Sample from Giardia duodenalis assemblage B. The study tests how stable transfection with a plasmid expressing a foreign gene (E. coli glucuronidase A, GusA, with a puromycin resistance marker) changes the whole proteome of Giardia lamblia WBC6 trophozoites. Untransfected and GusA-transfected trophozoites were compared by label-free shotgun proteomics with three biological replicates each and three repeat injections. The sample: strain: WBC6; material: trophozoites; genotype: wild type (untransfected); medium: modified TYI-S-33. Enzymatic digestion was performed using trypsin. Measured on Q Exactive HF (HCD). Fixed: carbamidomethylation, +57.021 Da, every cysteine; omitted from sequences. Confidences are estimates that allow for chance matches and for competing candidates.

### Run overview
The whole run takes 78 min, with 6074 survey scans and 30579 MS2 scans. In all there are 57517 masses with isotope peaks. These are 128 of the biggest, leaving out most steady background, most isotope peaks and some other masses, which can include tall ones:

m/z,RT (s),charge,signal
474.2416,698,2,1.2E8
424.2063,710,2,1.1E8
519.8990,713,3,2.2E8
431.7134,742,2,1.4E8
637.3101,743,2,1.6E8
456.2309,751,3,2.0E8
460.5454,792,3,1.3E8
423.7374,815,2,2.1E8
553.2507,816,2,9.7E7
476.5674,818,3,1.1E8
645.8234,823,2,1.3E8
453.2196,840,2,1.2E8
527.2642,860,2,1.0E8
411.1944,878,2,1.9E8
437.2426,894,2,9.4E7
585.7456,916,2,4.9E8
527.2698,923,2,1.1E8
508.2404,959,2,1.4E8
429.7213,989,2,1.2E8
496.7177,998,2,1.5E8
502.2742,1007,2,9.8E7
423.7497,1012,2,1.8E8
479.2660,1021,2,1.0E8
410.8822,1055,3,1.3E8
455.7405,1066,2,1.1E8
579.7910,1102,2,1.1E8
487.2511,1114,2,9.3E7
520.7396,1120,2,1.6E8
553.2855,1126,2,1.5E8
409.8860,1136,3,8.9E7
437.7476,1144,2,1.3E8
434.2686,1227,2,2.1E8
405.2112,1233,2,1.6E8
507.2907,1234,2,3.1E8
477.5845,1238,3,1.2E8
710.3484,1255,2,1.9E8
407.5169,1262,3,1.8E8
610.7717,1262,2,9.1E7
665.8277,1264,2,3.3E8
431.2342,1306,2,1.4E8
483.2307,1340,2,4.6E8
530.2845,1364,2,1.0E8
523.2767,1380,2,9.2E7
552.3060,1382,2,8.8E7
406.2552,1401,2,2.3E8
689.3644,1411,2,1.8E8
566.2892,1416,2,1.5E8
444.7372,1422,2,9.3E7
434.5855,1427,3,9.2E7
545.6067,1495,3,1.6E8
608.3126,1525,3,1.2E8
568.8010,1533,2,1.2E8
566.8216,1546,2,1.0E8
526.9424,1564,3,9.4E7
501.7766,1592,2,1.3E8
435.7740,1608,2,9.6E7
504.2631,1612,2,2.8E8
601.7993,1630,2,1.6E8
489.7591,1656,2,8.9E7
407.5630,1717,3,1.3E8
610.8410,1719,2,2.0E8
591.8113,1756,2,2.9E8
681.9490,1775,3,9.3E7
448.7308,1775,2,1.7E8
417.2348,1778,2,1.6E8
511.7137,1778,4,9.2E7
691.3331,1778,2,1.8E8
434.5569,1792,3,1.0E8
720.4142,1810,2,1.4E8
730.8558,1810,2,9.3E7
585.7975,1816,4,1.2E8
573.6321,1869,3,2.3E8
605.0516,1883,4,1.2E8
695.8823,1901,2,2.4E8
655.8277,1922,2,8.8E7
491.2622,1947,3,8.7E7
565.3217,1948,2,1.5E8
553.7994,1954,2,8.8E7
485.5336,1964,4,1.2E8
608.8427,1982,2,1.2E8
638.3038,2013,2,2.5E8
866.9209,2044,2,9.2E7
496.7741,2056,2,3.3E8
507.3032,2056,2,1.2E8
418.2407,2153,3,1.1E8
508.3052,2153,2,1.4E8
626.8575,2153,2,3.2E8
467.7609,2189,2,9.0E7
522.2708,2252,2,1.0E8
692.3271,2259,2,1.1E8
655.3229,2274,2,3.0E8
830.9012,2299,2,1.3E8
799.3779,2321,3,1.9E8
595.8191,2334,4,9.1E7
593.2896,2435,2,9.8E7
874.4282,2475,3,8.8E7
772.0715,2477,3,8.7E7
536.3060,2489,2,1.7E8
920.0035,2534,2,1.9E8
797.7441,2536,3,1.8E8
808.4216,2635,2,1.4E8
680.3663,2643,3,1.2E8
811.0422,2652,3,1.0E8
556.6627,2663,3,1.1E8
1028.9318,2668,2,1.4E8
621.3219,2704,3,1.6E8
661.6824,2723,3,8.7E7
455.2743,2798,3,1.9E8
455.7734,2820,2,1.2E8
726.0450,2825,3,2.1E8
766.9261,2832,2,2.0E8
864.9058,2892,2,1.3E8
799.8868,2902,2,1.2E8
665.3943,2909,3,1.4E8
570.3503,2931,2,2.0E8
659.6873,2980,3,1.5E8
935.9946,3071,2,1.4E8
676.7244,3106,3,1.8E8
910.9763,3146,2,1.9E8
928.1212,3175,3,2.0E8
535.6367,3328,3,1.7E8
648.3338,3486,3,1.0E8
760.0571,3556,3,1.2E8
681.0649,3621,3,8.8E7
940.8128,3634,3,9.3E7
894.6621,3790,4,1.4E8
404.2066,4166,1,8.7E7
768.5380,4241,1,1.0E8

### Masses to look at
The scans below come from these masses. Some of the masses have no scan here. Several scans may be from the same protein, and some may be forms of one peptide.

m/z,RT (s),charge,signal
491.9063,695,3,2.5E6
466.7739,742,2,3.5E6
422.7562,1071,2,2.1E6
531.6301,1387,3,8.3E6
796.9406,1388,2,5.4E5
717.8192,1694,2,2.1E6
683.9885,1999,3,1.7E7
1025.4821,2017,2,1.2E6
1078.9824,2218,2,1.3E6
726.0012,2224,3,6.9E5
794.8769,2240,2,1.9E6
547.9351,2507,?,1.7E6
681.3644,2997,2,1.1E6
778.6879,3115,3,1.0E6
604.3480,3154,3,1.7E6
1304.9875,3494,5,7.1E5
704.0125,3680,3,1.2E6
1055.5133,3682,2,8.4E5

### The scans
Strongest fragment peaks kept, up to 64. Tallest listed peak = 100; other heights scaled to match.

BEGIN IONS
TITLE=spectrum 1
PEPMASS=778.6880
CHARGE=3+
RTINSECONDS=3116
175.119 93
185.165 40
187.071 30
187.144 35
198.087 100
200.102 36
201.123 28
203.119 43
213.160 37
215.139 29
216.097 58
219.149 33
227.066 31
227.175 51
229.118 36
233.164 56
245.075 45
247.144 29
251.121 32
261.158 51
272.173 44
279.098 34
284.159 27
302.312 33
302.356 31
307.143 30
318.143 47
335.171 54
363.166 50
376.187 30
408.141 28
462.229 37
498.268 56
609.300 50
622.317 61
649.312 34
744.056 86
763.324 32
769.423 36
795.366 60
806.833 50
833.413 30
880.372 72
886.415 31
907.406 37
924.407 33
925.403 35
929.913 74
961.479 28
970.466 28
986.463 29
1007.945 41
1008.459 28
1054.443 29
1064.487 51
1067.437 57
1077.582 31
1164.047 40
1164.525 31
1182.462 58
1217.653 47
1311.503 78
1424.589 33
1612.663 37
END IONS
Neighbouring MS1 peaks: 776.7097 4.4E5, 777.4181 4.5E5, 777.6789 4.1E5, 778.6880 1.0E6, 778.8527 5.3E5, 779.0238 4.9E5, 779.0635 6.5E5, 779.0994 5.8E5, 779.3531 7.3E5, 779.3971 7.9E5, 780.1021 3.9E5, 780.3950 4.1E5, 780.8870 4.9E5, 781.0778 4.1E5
Fragment assignments: y_1 +R (175.119); y_6 (907.406); y_7 +C (1067.437); y_8 +D (1182.462); y_9 +E (1311.503); y_10 +L (1424.589); y_11++ +T (763.324); y_12 +S (1612.663); y_12++ (806.833); y_13++ +F (880.372); y_14++ +V (929.913); b_3 +GSA (216.097); b_4 +F (363.166); b_3-H2O (198.087); a_4 (335.171)
Call: GSAFIVFSTLEDCEECWKR - confident, 99%
Source protein: Putative RNA binding protein/ La ribonucleoprotein (QR46_4247, A0A132NNW5)
Probable co-eluting peptide: AFVHWYVGEGMEEGEFSEAR/3 at m/z 777.35, with y_4 (462.229); y_5 (609.300); y_7 (795.366); y_8 (924.407)

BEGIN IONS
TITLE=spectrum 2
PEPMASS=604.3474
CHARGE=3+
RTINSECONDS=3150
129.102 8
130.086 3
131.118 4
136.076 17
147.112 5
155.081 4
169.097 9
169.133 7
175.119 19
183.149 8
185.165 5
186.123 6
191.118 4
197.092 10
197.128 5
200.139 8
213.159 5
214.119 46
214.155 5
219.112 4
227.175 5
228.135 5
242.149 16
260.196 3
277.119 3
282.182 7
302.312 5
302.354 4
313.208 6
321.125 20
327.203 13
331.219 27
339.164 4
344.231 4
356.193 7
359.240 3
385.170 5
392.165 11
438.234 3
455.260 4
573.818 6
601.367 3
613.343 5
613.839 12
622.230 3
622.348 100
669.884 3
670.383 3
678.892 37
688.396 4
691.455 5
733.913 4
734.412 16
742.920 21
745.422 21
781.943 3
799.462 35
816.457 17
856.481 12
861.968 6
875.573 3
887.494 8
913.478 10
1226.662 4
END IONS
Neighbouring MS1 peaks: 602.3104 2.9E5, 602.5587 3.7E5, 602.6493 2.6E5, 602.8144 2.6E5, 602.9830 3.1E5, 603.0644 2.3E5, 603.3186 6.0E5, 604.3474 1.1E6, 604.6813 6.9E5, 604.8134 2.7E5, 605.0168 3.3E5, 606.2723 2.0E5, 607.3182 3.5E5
Fragment assignments: y_1 +R (175.119); y_2 +R (331.219); y_10++ (573.818); y_11++ +P (622.348); y_12++ +L (678.892); y_13++ +Q (742.920); y_14++ +L (799.462); y_15++ +N (856.481); b_2 +VN (214.119); b_3 +L (327.203); b_4 +Q (455.260); y_2-H2O (313.208); y_11-NH3 (1226.662); y_11-H2O++ (613.343); y_11-NH3++ (613.839); y_12-H2O++ (669.884); y_12-NH3++ (670.383); y_13-H2O++ (733.913); y_13-NH3++ (734.412); b_2-NH3 (197.092); b_4-NH3 (438.234); a_2 (186.123); PG internal (155.081); LV-CO internal (185.165); NL-CO internal (200.139); LV internal (213.159); LQ-CO internal (214.155); NL internal (228.135); LQ internal (242.149); NLQ internal (356.193)
Call: VNLQLPGLGNLVFDRR - confident, 99%
Source protein: Uncharacterized protein (QR46_3618, A0A132NQK6)

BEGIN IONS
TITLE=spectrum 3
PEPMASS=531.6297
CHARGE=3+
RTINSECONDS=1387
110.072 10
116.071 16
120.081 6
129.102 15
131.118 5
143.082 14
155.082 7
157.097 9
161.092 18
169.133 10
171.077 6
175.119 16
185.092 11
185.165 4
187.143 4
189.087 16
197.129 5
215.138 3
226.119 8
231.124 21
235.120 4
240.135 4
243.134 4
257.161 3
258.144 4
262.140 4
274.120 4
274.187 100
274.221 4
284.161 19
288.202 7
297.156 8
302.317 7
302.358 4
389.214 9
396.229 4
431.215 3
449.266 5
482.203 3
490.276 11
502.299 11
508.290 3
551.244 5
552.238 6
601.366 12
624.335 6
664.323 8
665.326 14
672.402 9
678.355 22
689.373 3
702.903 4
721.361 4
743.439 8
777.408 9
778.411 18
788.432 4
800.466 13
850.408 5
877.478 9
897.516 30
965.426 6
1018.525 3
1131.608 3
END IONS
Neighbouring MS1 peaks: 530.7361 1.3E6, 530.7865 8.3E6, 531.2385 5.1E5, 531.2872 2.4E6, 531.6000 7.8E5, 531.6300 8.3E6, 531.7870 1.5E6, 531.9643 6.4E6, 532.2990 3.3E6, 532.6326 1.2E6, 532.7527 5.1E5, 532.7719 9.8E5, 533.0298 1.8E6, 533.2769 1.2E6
Fragment assignments: y_1 +R (175.119); y_2 +V (274.187); y_3 +D (389.214); y_4 +I (502.299); y_5 +V (601.366); y_6 +A (672.402); y_7 +A (743.439); y_8 +G (800.466); y_9 +P (897.516); y_9++ (449.266); y_13++ (702.903); b_2 +ST (189.087); b_4 +LE (431.215); y_2-NH3 (257.161); b_2-H2O (171.077); b_3-H2O (284.161); b_6-H2O (678.355); a_2 (161.092); AA internal (143.082); PG internal (155.082); TL-CO internal (187.143); TL-H2O internal (197.129); TL internal (215.138); PGA internal (226.119); HP internal (235.120); EK-H2O internal (240.135); LE internal (243.134); EK internal (258.144); PGAA internal (297.156); LEKH internal (508.290); imm. H (110.072)
Call: STLEKHPGAAVIDVR - confident, 99%

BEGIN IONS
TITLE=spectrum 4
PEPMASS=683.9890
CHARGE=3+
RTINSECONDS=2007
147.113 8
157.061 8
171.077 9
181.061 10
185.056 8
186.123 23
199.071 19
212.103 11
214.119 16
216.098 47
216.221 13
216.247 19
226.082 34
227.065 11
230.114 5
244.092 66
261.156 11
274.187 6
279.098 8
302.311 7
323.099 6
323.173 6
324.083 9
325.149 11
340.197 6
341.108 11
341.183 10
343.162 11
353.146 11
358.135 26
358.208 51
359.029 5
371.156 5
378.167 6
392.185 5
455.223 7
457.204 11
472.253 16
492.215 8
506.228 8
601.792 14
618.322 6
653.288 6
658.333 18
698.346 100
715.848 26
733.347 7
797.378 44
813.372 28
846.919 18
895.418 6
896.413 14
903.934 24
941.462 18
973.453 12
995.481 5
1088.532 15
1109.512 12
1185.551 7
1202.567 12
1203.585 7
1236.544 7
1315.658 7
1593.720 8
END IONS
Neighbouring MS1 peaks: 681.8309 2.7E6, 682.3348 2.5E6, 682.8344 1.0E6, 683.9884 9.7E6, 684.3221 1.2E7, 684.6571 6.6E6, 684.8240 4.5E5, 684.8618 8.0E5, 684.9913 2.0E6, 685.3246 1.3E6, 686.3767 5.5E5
Fragment assignments: y_1 +K (147.113); y_2 +N (261.156); y_3 +P (358.208); y_4 +N (472.253); y_6 +PE (698.346); y_7 +D (813.372); y_8 +K (941.462); y_9 +F (1088.532); y_10 +N (1202.567); y_10++ (601.792); y_11 +L (1315.658); y_11++ (658.333); y_12++ +D (715.848); y_13++ +Y (797.378); y_14++ +V (846.919); y_15++ +N (903.934); b_2 +NE (244.092); b_3 +N (358.135); b_4 +V (457.204); y_3-H2O (340.197); y_3-NH3 (341.183); y_4-NH3 (455.223); y_10-NH3 (1185.551); b_2-H2O (226.082); b_2-NH3 (227.065); b_3-NH3 (341.108); a_2 (216.098); NV-CO internal (186.123); NP internal (212.103); NV internal (214.119); YD internal (279.098); ENV-H2O internal (325.149); ENV internal (343.162); VYD internal (378.167)
Call: NENVYDLNFKDPENPNK - confident, 99%

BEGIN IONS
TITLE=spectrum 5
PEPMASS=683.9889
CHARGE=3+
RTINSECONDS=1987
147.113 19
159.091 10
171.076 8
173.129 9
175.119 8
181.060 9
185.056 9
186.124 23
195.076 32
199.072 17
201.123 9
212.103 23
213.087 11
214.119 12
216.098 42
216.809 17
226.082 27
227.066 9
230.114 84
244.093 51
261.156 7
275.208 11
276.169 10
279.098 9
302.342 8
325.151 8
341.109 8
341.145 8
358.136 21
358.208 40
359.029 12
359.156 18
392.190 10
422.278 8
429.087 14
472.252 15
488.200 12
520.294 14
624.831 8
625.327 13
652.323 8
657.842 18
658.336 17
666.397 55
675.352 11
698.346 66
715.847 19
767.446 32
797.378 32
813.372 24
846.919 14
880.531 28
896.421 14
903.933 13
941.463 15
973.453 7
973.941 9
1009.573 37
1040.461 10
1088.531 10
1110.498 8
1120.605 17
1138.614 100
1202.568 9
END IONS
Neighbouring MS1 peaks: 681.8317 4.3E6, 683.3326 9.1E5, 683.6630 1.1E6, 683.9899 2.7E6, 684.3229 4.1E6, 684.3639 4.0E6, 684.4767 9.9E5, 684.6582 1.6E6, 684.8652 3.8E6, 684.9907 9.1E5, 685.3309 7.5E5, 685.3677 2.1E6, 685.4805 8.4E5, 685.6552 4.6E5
The same precursor as scan 4 and at about the same time. The peaks in common include that scan's y_8, y_9, y_10, y_11++, y_12++, y_13++, y_14++ and y_15++.
Fragment assignments: y_1 +K (147.113); y_2 +N (261.156); y_3 +P (358.208); y_4 +N (472.252); y_6 +PE (698.346); y_7 +D (813.372); y_8 +K (941.463); y_9 +F (1088.531); y_10 +N (1202.568); y_11++ +L (658.336); y_12++ +D (715.847); y_13++ +Y (797.378); y_14++ +V (846.919); y_15++ +N (903.933); b_2 +NE (244.093); b_3 +N (358.136); b_2-H2O (226.082); b_2-NH3 (227.066); b_3-NH3 (341.109); a_2 (216.098); PEN internal (341.145)
Call: NENVYDLNFKDPENPNK - confident, 99%

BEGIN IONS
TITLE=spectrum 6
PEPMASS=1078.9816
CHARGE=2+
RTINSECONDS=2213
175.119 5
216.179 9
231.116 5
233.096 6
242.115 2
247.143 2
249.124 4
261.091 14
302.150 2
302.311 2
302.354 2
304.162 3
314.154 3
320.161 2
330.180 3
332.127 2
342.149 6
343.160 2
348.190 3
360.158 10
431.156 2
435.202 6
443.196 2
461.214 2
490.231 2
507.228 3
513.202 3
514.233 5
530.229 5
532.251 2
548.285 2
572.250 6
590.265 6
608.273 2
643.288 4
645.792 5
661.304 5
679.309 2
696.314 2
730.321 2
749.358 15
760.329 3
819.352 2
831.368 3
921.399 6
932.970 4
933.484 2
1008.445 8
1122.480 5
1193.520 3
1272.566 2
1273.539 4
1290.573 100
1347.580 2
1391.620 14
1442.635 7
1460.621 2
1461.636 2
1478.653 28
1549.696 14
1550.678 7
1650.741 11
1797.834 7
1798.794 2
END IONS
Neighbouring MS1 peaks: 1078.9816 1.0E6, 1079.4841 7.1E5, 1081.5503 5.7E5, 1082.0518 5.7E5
Fragment assignments: y_1 +R (175.119); y_2 +E (304.162); y_3 +M (435.202); y_4 +I (548.285); y_6 +SN (749.358); y_8 +GD (921.399); y_9 +S (1008.445); y_10 +N (1122.480); y_11 +A (1193.520); y_12 +P (1290.573); y_12++ (645.792); y_13 +T (1391.620); y_13++ (696.314); y_14 +S (1478.653); y_15 +A (1549.696); y_16 +T (1650.741); b_2 +EM (261.091); b_3 +V (360.158); b_4 +F (507.228); b_5 +T (608.273); b_6 +A (679.309); y_12-H2O (1272.566); y_12-NH3 (1273.539); y_14-H2O (1460.621); y_14-NH3 (1461.636); b_3-H2O (342.149); b_5-H2O (590.265); b_6-H2O (661.304); a_2 (233.096); MV internal (231.116); VF internal (247.143); FT internal (249.124); FTA-H2O internal (302.150); FTA internal (320.161); VFT-H2O internal (330.180); VFT internal (348.190)
Call: EMVFTASTPANSGDSNIMER - confident, 99%

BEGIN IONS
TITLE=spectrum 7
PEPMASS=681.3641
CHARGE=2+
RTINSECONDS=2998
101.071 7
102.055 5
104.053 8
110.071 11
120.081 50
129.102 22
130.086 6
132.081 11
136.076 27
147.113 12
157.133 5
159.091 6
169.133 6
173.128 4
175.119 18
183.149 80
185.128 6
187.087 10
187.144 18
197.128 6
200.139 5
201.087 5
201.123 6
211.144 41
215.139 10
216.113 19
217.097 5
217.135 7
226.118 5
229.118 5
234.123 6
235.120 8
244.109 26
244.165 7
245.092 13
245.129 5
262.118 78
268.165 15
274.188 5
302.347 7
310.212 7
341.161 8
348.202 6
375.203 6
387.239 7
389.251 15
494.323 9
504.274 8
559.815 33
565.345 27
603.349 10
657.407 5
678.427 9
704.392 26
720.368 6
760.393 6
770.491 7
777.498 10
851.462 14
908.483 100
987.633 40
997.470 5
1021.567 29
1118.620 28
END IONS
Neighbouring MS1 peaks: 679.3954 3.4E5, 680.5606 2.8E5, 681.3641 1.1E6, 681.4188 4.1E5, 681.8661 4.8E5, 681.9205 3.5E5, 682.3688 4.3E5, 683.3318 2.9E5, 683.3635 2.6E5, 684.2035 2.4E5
Fragment assignments: y_1 +R (175.119); y_3 +TI (389.251); y_4 +D (504.274); y_5 +V (603.349); y_6 +T (704.392); y_7 +F (851.462); y_8 +G (908.483); y_9 +L (1021.567); y_10 +P (1118.620); y_10++ (559.815); b_2 +GW (244.109); b_3 +P (341.161); a_2 (216.113); PLG internal (268.165); imm. F (120.081); imm. W (159.091)
Call: GWPLGFTVDTIR - confident, 99%
Source protein: Putative RNA binding protein/ La ribonucleoprotein (QR46_4247, A0A132NNW5)
Probable co-eluting peptide: FNLPLVLPHIAK/2 at m/z 681.42, with y_1 (147.113); b_2 (262.118); b_3 (375.203); y_5 (565.345); y_6 (678.427); y_7 (777.498); y_9 (987.633)

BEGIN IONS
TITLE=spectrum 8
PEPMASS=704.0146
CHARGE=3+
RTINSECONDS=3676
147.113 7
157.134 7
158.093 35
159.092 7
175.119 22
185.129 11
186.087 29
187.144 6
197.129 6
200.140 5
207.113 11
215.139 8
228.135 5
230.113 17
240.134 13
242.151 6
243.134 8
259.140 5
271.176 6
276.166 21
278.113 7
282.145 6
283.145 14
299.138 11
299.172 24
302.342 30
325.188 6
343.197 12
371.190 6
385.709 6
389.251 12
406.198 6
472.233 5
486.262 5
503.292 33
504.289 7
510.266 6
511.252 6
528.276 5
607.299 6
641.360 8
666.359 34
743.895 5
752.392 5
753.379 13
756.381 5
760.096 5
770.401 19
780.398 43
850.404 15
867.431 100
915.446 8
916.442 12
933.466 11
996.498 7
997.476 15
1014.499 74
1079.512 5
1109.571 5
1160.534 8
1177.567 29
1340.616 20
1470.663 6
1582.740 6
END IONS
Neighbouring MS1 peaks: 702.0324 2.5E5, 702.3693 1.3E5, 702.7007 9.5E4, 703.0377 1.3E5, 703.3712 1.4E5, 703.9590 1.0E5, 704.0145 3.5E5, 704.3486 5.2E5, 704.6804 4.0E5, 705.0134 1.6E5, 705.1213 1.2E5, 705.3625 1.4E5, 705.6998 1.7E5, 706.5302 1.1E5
Fragment assignments: y_1 +R (175.119); y_2 +T (276.166); y_3 +I (389.251); y_4 +N (503.292); y_5 +Y (666.359); y_6 +N (780.398); y_7 +S (867.431); y_8 +F (1014.499); y_9 +Y (1177.567); y_10 +Y (1340.616); y_12 +LE (1582.740); b_2 +NA (186.087); b_3 +L (299.172); b_5 +TQ (528.276); b_6 +L (641.360); b_7 +E (770.401); b_8 +Y (933.466); y_2-NH3 (259.140); y_4-NH3 (486.262); y_7-NH3 (850.404); y_8-H2O (996.498); y_8-NH3 (997.476); y_9-NH3 (1160.534); b_3-NH3 (282.145); b_5-H2O (510.266); b_5-NH3 (511.252); b_7-H2O (752.392); b_7-NH3 (753.379); b_8-NH3 (916.442); b_9-NH3 (1079.512); a_2 (158.093); a_3 (271.176); AL-CO internal (157.134); AL internal (185.129); LT-CO internal (187.144); LT-H2O internal (197.129); NI-CO internal (200.140); LT internal (215.139); NI internal (228.135); TQ internal (230.113); QL internal (242.151); LE internal (243.134); NY internal (278.113); LTQ-H2O internal (325.188); LTQ internal (343.197); QLE internal (371.190); LEY internal (406.198)
Call: NALTQLEYYFSNYNITR - confident, 99%
Source protein: Putative RNA binding protein/ La ribonucleoprotein (QR46_4247, A0A132NNW5)

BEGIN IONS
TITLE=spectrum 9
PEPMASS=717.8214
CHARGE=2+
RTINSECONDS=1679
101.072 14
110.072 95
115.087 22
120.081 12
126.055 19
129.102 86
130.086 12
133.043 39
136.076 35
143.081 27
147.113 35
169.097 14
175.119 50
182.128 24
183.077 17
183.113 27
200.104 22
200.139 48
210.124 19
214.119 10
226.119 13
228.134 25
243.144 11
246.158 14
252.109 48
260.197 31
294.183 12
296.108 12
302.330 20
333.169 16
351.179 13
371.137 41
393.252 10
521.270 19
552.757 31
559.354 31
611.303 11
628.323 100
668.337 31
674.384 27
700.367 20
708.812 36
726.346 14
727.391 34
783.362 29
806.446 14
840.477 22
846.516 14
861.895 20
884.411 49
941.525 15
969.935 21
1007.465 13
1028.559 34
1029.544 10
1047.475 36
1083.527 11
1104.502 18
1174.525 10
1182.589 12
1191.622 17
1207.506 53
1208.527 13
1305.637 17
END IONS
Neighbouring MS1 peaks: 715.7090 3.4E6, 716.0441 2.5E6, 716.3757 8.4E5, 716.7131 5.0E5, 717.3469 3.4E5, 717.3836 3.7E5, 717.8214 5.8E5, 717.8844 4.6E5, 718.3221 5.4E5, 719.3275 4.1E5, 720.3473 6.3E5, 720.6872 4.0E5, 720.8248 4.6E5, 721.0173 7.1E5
Fragment assignments: y_1 +R (175.119); y_5 (521.270); y_6 +F (668.337); y_7 +D (783.362); y_8 +T (884.411); y_9 +Y (1047.475); y_10 +C (1207.506); b_2 +QV (228.134); b_2-H2O (210.124); b_3-NH3 (371.137); a_1 (101.072); a_2 (200.139); p-H2O++ (708.812); imm. F (120.081); imm. C(cam) (133.043); imm. Y (136.076)
Call: QVCYTDFSTASR - confident, 99%
Source protein: Uncharacterized protein (QR46_3618, A0A132NQK6)

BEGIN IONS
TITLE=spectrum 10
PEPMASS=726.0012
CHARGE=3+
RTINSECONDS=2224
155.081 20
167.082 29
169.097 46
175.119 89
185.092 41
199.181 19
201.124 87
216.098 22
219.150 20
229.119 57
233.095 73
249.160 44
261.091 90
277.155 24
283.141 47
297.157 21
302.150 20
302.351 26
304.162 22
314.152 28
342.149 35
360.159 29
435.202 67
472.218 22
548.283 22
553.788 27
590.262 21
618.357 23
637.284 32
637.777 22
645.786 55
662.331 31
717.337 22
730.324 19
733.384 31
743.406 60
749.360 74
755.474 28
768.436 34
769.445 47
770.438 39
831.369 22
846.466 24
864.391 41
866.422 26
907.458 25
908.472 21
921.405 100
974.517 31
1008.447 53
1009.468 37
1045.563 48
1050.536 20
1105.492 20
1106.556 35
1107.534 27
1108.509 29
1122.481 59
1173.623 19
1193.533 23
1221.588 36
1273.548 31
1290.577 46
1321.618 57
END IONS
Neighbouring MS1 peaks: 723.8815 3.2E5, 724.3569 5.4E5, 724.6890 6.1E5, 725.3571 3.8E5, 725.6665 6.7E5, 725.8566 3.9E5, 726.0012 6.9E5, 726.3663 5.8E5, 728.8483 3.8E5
Fragment assignments: y_1 +R (175.119); y_2 +E (304.162); y_3 +M (435.202); y_4 +I (548.283); y_5 +N (662.331); y_6 +S (749.360); y_7 +D (864.391); y_8 +G (921.405); y_9 +S (1008.447); y_10 +N (1122.481); y_11 +A (1193.533); y_12 +P (1290.577); y_12++ (645.786); y_12-NH3 (1273.548); y_12-NH3++ (637.284); PAN internal (283.141)
Call: EM[Oxidation]VFTASTPANSGDSNIMER isolated at M+3 - likely, 75% / EMVFTASTP[Oxidation]ANSGDSNIMER isolated at M+3 - unlikely, 15%

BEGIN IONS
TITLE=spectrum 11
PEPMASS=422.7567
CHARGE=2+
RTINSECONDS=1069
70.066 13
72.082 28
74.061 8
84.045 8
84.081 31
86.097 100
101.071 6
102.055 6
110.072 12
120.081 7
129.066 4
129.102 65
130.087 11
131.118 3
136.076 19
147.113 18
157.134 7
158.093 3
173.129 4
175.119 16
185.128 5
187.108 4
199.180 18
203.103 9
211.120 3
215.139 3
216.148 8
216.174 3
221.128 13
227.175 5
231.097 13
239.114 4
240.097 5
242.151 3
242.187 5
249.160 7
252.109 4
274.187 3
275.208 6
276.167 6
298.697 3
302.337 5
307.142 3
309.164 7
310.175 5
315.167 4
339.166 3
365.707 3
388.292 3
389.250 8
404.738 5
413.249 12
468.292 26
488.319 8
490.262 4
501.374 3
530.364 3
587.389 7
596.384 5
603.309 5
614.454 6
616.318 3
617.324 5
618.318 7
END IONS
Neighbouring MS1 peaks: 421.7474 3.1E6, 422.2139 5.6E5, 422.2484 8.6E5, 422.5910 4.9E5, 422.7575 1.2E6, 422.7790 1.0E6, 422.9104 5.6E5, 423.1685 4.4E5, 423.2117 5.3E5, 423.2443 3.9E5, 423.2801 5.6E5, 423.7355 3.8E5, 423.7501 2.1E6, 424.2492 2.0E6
Fragment assignments: y_1 +R (175.119); y_2 +T (276.167); y_3 +L (389.250); y_4 +V (488.319); y_5 +V (587.389); y_1-NH3 (158.093); b_2-H2O (239.114); b_2-NH3 (240.097); b_3-NH3 (339.166); a_1 (101.071); p-H2O++ (413.249); imm. V (72.082); imm. T (74.061); imm. Q-NH3 (84.045); imm. L/I (86.097)
Call: QQVVLTR isolated at M+1 - probable, 85% / TFKPPVR - unlikely, 10%

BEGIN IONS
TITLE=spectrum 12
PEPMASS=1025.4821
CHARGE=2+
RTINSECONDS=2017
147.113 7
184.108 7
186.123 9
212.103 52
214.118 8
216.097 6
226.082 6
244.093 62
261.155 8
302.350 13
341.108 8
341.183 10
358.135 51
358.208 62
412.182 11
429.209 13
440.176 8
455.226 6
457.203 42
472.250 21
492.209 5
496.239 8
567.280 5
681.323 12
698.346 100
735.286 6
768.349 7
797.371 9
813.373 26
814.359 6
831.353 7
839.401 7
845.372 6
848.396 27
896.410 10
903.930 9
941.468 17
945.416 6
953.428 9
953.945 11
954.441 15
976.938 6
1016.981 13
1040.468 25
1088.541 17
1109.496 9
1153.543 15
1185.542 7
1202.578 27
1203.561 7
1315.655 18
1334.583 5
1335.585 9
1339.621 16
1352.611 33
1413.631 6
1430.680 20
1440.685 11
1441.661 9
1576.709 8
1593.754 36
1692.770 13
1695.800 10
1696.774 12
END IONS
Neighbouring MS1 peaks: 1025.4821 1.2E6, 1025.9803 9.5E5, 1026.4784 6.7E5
The same neutral mass as scan 4, in a different charge state and at about the same time. The peaks in common include that scan's y_4, y_6, y_7, y_8, y_9, y_10, y_11 and y_15++.
Fragment assignments: y_1 +K (147.113); y_2 +N (261.155); y_3 +P (358.208); y_4 +N (472.250); y_6 +PE (698.346); y_7 +D (813.373); y_8 +K (941.468); y_9 +F (1088.541); y_10 +N (1202.578); y_11 +L (1315.655); y_12 +D (1430.680); y_13 +Y (1593.754); y_15++ +NV (903.930); b_2 +NE (244.093); b_3 +N (358.135); b_4 +V (457.203); b_6 +YD (735.286); b_9 +LNF (1109.496); b_11 +KD (1352.611); y_3-NH3 (341.183); y_4-NH3 (455.226); y_6-NH3 (681.323); y_10-NH3 (1185.542); b_2-H2O (226.082); b_3-NH3 (341.108); b_4-NH3 (440.176); b_7-NH3 (831.353); b_11-NH3 (1335.585); a_2 (216.097); a_4 (429.209); NP-CO internal (184.108); NV-CO internal (186.123); NP internal (212.103); NV internal (214.118); NVYD internal (492.209)
Call: NENVYDLNFKDPENPNK - confident, 99%

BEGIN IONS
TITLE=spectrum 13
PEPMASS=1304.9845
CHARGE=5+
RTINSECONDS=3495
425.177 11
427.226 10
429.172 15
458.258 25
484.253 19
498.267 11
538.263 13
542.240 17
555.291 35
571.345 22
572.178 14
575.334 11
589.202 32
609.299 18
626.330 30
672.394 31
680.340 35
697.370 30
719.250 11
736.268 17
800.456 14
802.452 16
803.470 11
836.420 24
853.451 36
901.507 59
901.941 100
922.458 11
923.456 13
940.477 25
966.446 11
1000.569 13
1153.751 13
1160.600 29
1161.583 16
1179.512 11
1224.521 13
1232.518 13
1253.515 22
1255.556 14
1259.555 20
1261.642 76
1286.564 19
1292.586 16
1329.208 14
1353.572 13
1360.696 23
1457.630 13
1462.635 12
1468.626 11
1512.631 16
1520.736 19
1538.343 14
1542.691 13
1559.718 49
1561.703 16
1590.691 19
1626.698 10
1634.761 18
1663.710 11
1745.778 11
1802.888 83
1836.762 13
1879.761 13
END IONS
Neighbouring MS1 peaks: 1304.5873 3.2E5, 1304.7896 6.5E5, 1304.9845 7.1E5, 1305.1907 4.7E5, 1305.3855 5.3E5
Fragment assignments: nothing assigned
Call: no peptide assigned

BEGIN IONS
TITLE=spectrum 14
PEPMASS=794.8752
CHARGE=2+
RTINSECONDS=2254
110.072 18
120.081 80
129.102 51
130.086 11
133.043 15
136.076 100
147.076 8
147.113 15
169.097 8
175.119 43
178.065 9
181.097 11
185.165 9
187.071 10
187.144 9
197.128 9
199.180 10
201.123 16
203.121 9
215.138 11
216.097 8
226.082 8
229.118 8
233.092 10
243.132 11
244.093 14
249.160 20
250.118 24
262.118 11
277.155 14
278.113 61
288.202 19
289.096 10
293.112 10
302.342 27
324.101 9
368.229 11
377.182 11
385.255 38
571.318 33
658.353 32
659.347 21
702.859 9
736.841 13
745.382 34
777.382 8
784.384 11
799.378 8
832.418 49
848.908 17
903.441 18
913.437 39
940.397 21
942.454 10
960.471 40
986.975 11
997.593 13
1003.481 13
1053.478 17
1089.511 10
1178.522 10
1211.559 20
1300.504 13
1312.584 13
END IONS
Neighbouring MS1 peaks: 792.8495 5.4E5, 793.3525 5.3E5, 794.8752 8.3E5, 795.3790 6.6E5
Fragment assignments: y_1 +R (175.119); y_3 +SD (377.182); y_8 (940.397); y_9 +I (1053.478); y_11 +SA (1211.559); y_12 +T (1312.584); b_2 +IY (277.155); a_2 (249.160); imm. F (120.081); imm. Y (136.076)
Call: IYTSAISDVDFSDR - probable, 90%

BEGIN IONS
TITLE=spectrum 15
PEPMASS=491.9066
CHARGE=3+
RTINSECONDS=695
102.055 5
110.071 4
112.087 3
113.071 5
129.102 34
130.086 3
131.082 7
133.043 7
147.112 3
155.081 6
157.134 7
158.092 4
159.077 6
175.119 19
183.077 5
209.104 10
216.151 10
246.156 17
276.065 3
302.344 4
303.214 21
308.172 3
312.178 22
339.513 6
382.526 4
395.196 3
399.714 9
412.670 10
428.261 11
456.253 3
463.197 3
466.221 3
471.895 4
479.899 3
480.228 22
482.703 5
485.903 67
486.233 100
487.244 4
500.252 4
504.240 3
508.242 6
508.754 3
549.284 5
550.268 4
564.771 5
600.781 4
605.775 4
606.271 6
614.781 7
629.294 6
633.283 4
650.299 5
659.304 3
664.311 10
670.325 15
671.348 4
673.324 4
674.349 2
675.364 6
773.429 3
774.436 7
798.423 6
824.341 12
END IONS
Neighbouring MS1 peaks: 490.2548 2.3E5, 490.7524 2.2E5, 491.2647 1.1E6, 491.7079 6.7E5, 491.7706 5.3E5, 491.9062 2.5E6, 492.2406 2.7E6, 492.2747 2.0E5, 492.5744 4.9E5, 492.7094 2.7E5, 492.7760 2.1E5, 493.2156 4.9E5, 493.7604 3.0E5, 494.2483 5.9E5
Fragment assignments: y_1 +R (175.119); y_2 +A (246.156); y_4 +EE (504.240); y_5 +E (633.283); y_6++ +R (395.196); y_9+++ +EAR (382.526); y_11++ +AE (673.324); b_10++ (614.781); b_11++ +A (650.299); y_1-NH3 (158.092); y_8-NH3++ (500.252); y_9-NH3++ (564.771); y_10-NH3++ (629.294); b_2-NH3 (183.077); b_10-H2O++ (605.775); b_10-NH3++ (606.271); p-H2O+++ (485.903); p-NH3+++ (486.233); imm. E (102.055); imm. R-NH3 (112.087)
Call: QAEEARREEEAR - confident, 99%
Source protein: Uncharacterized protein (QR46_3618, A0A132NQK6)

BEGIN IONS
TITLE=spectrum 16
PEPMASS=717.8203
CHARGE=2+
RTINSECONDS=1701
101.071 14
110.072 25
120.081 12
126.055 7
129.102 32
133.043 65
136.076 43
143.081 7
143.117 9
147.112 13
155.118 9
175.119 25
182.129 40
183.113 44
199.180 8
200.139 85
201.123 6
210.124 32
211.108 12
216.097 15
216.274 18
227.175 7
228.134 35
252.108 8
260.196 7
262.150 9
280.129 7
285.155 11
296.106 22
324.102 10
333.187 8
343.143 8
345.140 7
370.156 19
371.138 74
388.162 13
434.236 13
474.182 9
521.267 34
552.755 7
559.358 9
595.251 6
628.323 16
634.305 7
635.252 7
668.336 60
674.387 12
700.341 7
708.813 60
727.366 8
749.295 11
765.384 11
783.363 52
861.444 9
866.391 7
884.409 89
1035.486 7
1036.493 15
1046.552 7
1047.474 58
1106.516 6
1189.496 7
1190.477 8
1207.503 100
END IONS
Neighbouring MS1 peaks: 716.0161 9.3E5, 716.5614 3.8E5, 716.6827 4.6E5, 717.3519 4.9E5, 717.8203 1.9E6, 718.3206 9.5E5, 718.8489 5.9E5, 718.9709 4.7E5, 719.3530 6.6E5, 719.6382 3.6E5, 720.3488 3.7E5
The same precursor as scan 9 and at about the same time. Recurring here: scan 9's b_2, y_1, y_5, y_6, y_7, y_8, y_9 and y_10.
Fragment assignments: y_1 +R (175.119); y_2 +S (262.150); y_3 +A (333.187); y_4 +T (434.236); y_5 +S (521.267); y_6 +F (668.336); y_7 +D (783.363); y_8 +T (884.409); y_9 +Y (1047.474); y_10 +C (1207.503); b_2 +QV (228.134); b_3 +C (388.162); y_10-H2O (1189.496); y_10-NH3 (1190.477); y_10-H2O++ (595.251); b_2-H2O (210.124); b_2-NH3 (211.108); b_3-H2O (370.156); b_3-NH3 (371.138); b_5-NH3 (635.252); b_6-H2O (749.295); a_1 (101.071); a_2 (200.139); p-H2O++ (708.813); CY-CO internal (296.106); CY internal (324.102); imm. F (120.081); imm. C(cam) (133.043); imm. Y (136.076)
Call: QVCYTDFSTASR - confident, 99%
Source protein: Uncharacterized protein (QR46_3618, A0A132NQK6)

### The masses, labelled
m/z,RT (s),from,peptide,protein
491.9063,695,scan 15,QAEEARREEEAR,Uncharacterized protein (A0A132NQK6)
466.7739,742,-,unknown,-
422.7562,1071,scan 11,QQVVLTR isolated at M+1,-
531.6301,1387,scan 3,STLEKHPGAAVIDVR,-
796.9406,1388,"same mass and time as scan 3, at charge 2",STLEKHPGAAVIDVR,-
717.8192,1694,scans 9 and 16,QVCYTDFSTASR,Uncharacterized protein (A0A132NQK6)
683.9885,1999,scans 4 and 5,NENVYDLNFKDPENPNK,-
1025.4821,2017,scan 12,NENVYDLNFKDPENPNK,-
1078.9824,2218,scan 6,EMVFTASTPANSGDSNIMER,-
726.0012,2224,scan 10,EM[Oxidation]VFTASTPANSGDSNIMER isolated at M+3 (site uncertain),-
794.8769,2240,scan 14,IYTSAISDVDFSDR,-
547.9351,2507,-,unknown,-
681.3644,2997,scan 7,GWPLGFTVDTIR,Putative RNA binding protein/ La ribonucleoprotein (A0A132NNW5)
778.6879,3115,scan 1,GSAFIVFSTLEDCEECWKR,Putative RNA binding protein/ La ribonucleoprotein (A0A132NNW5)
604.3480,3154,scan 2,VNLQLPGLGNLVFDRR,Uncharacterized protein (A0A132NQK6)
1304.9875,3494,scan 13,unknown,-
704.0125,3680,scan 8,NALTQLEYYFSNYNITR,Putative RNA binding protein/ La ribonucleoprotein (A0A132NNW5)
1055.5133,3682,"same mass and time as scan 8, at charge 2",NALTQLEYYFSNYNITR,Putative RNA binding protein/ La ribonucleoprotein (A0A132NNW5)

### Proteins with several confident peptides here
- Scans 1, 7 and 8: 3 peptides of Putative RNA binding protein/ La ribonucleoprotein (QR46_4247, A0A132NNW5). These scans cover residues 9-25, 101-112 and 140-158 of its 348 residues.
- Scans 2, 9, 15 and 16: 3 peptides of Uncharacterized protein (QR46_3618, A0A132NQK6). These scans cover residues 84-95, 120-135 and 468-479 of its 761 residues.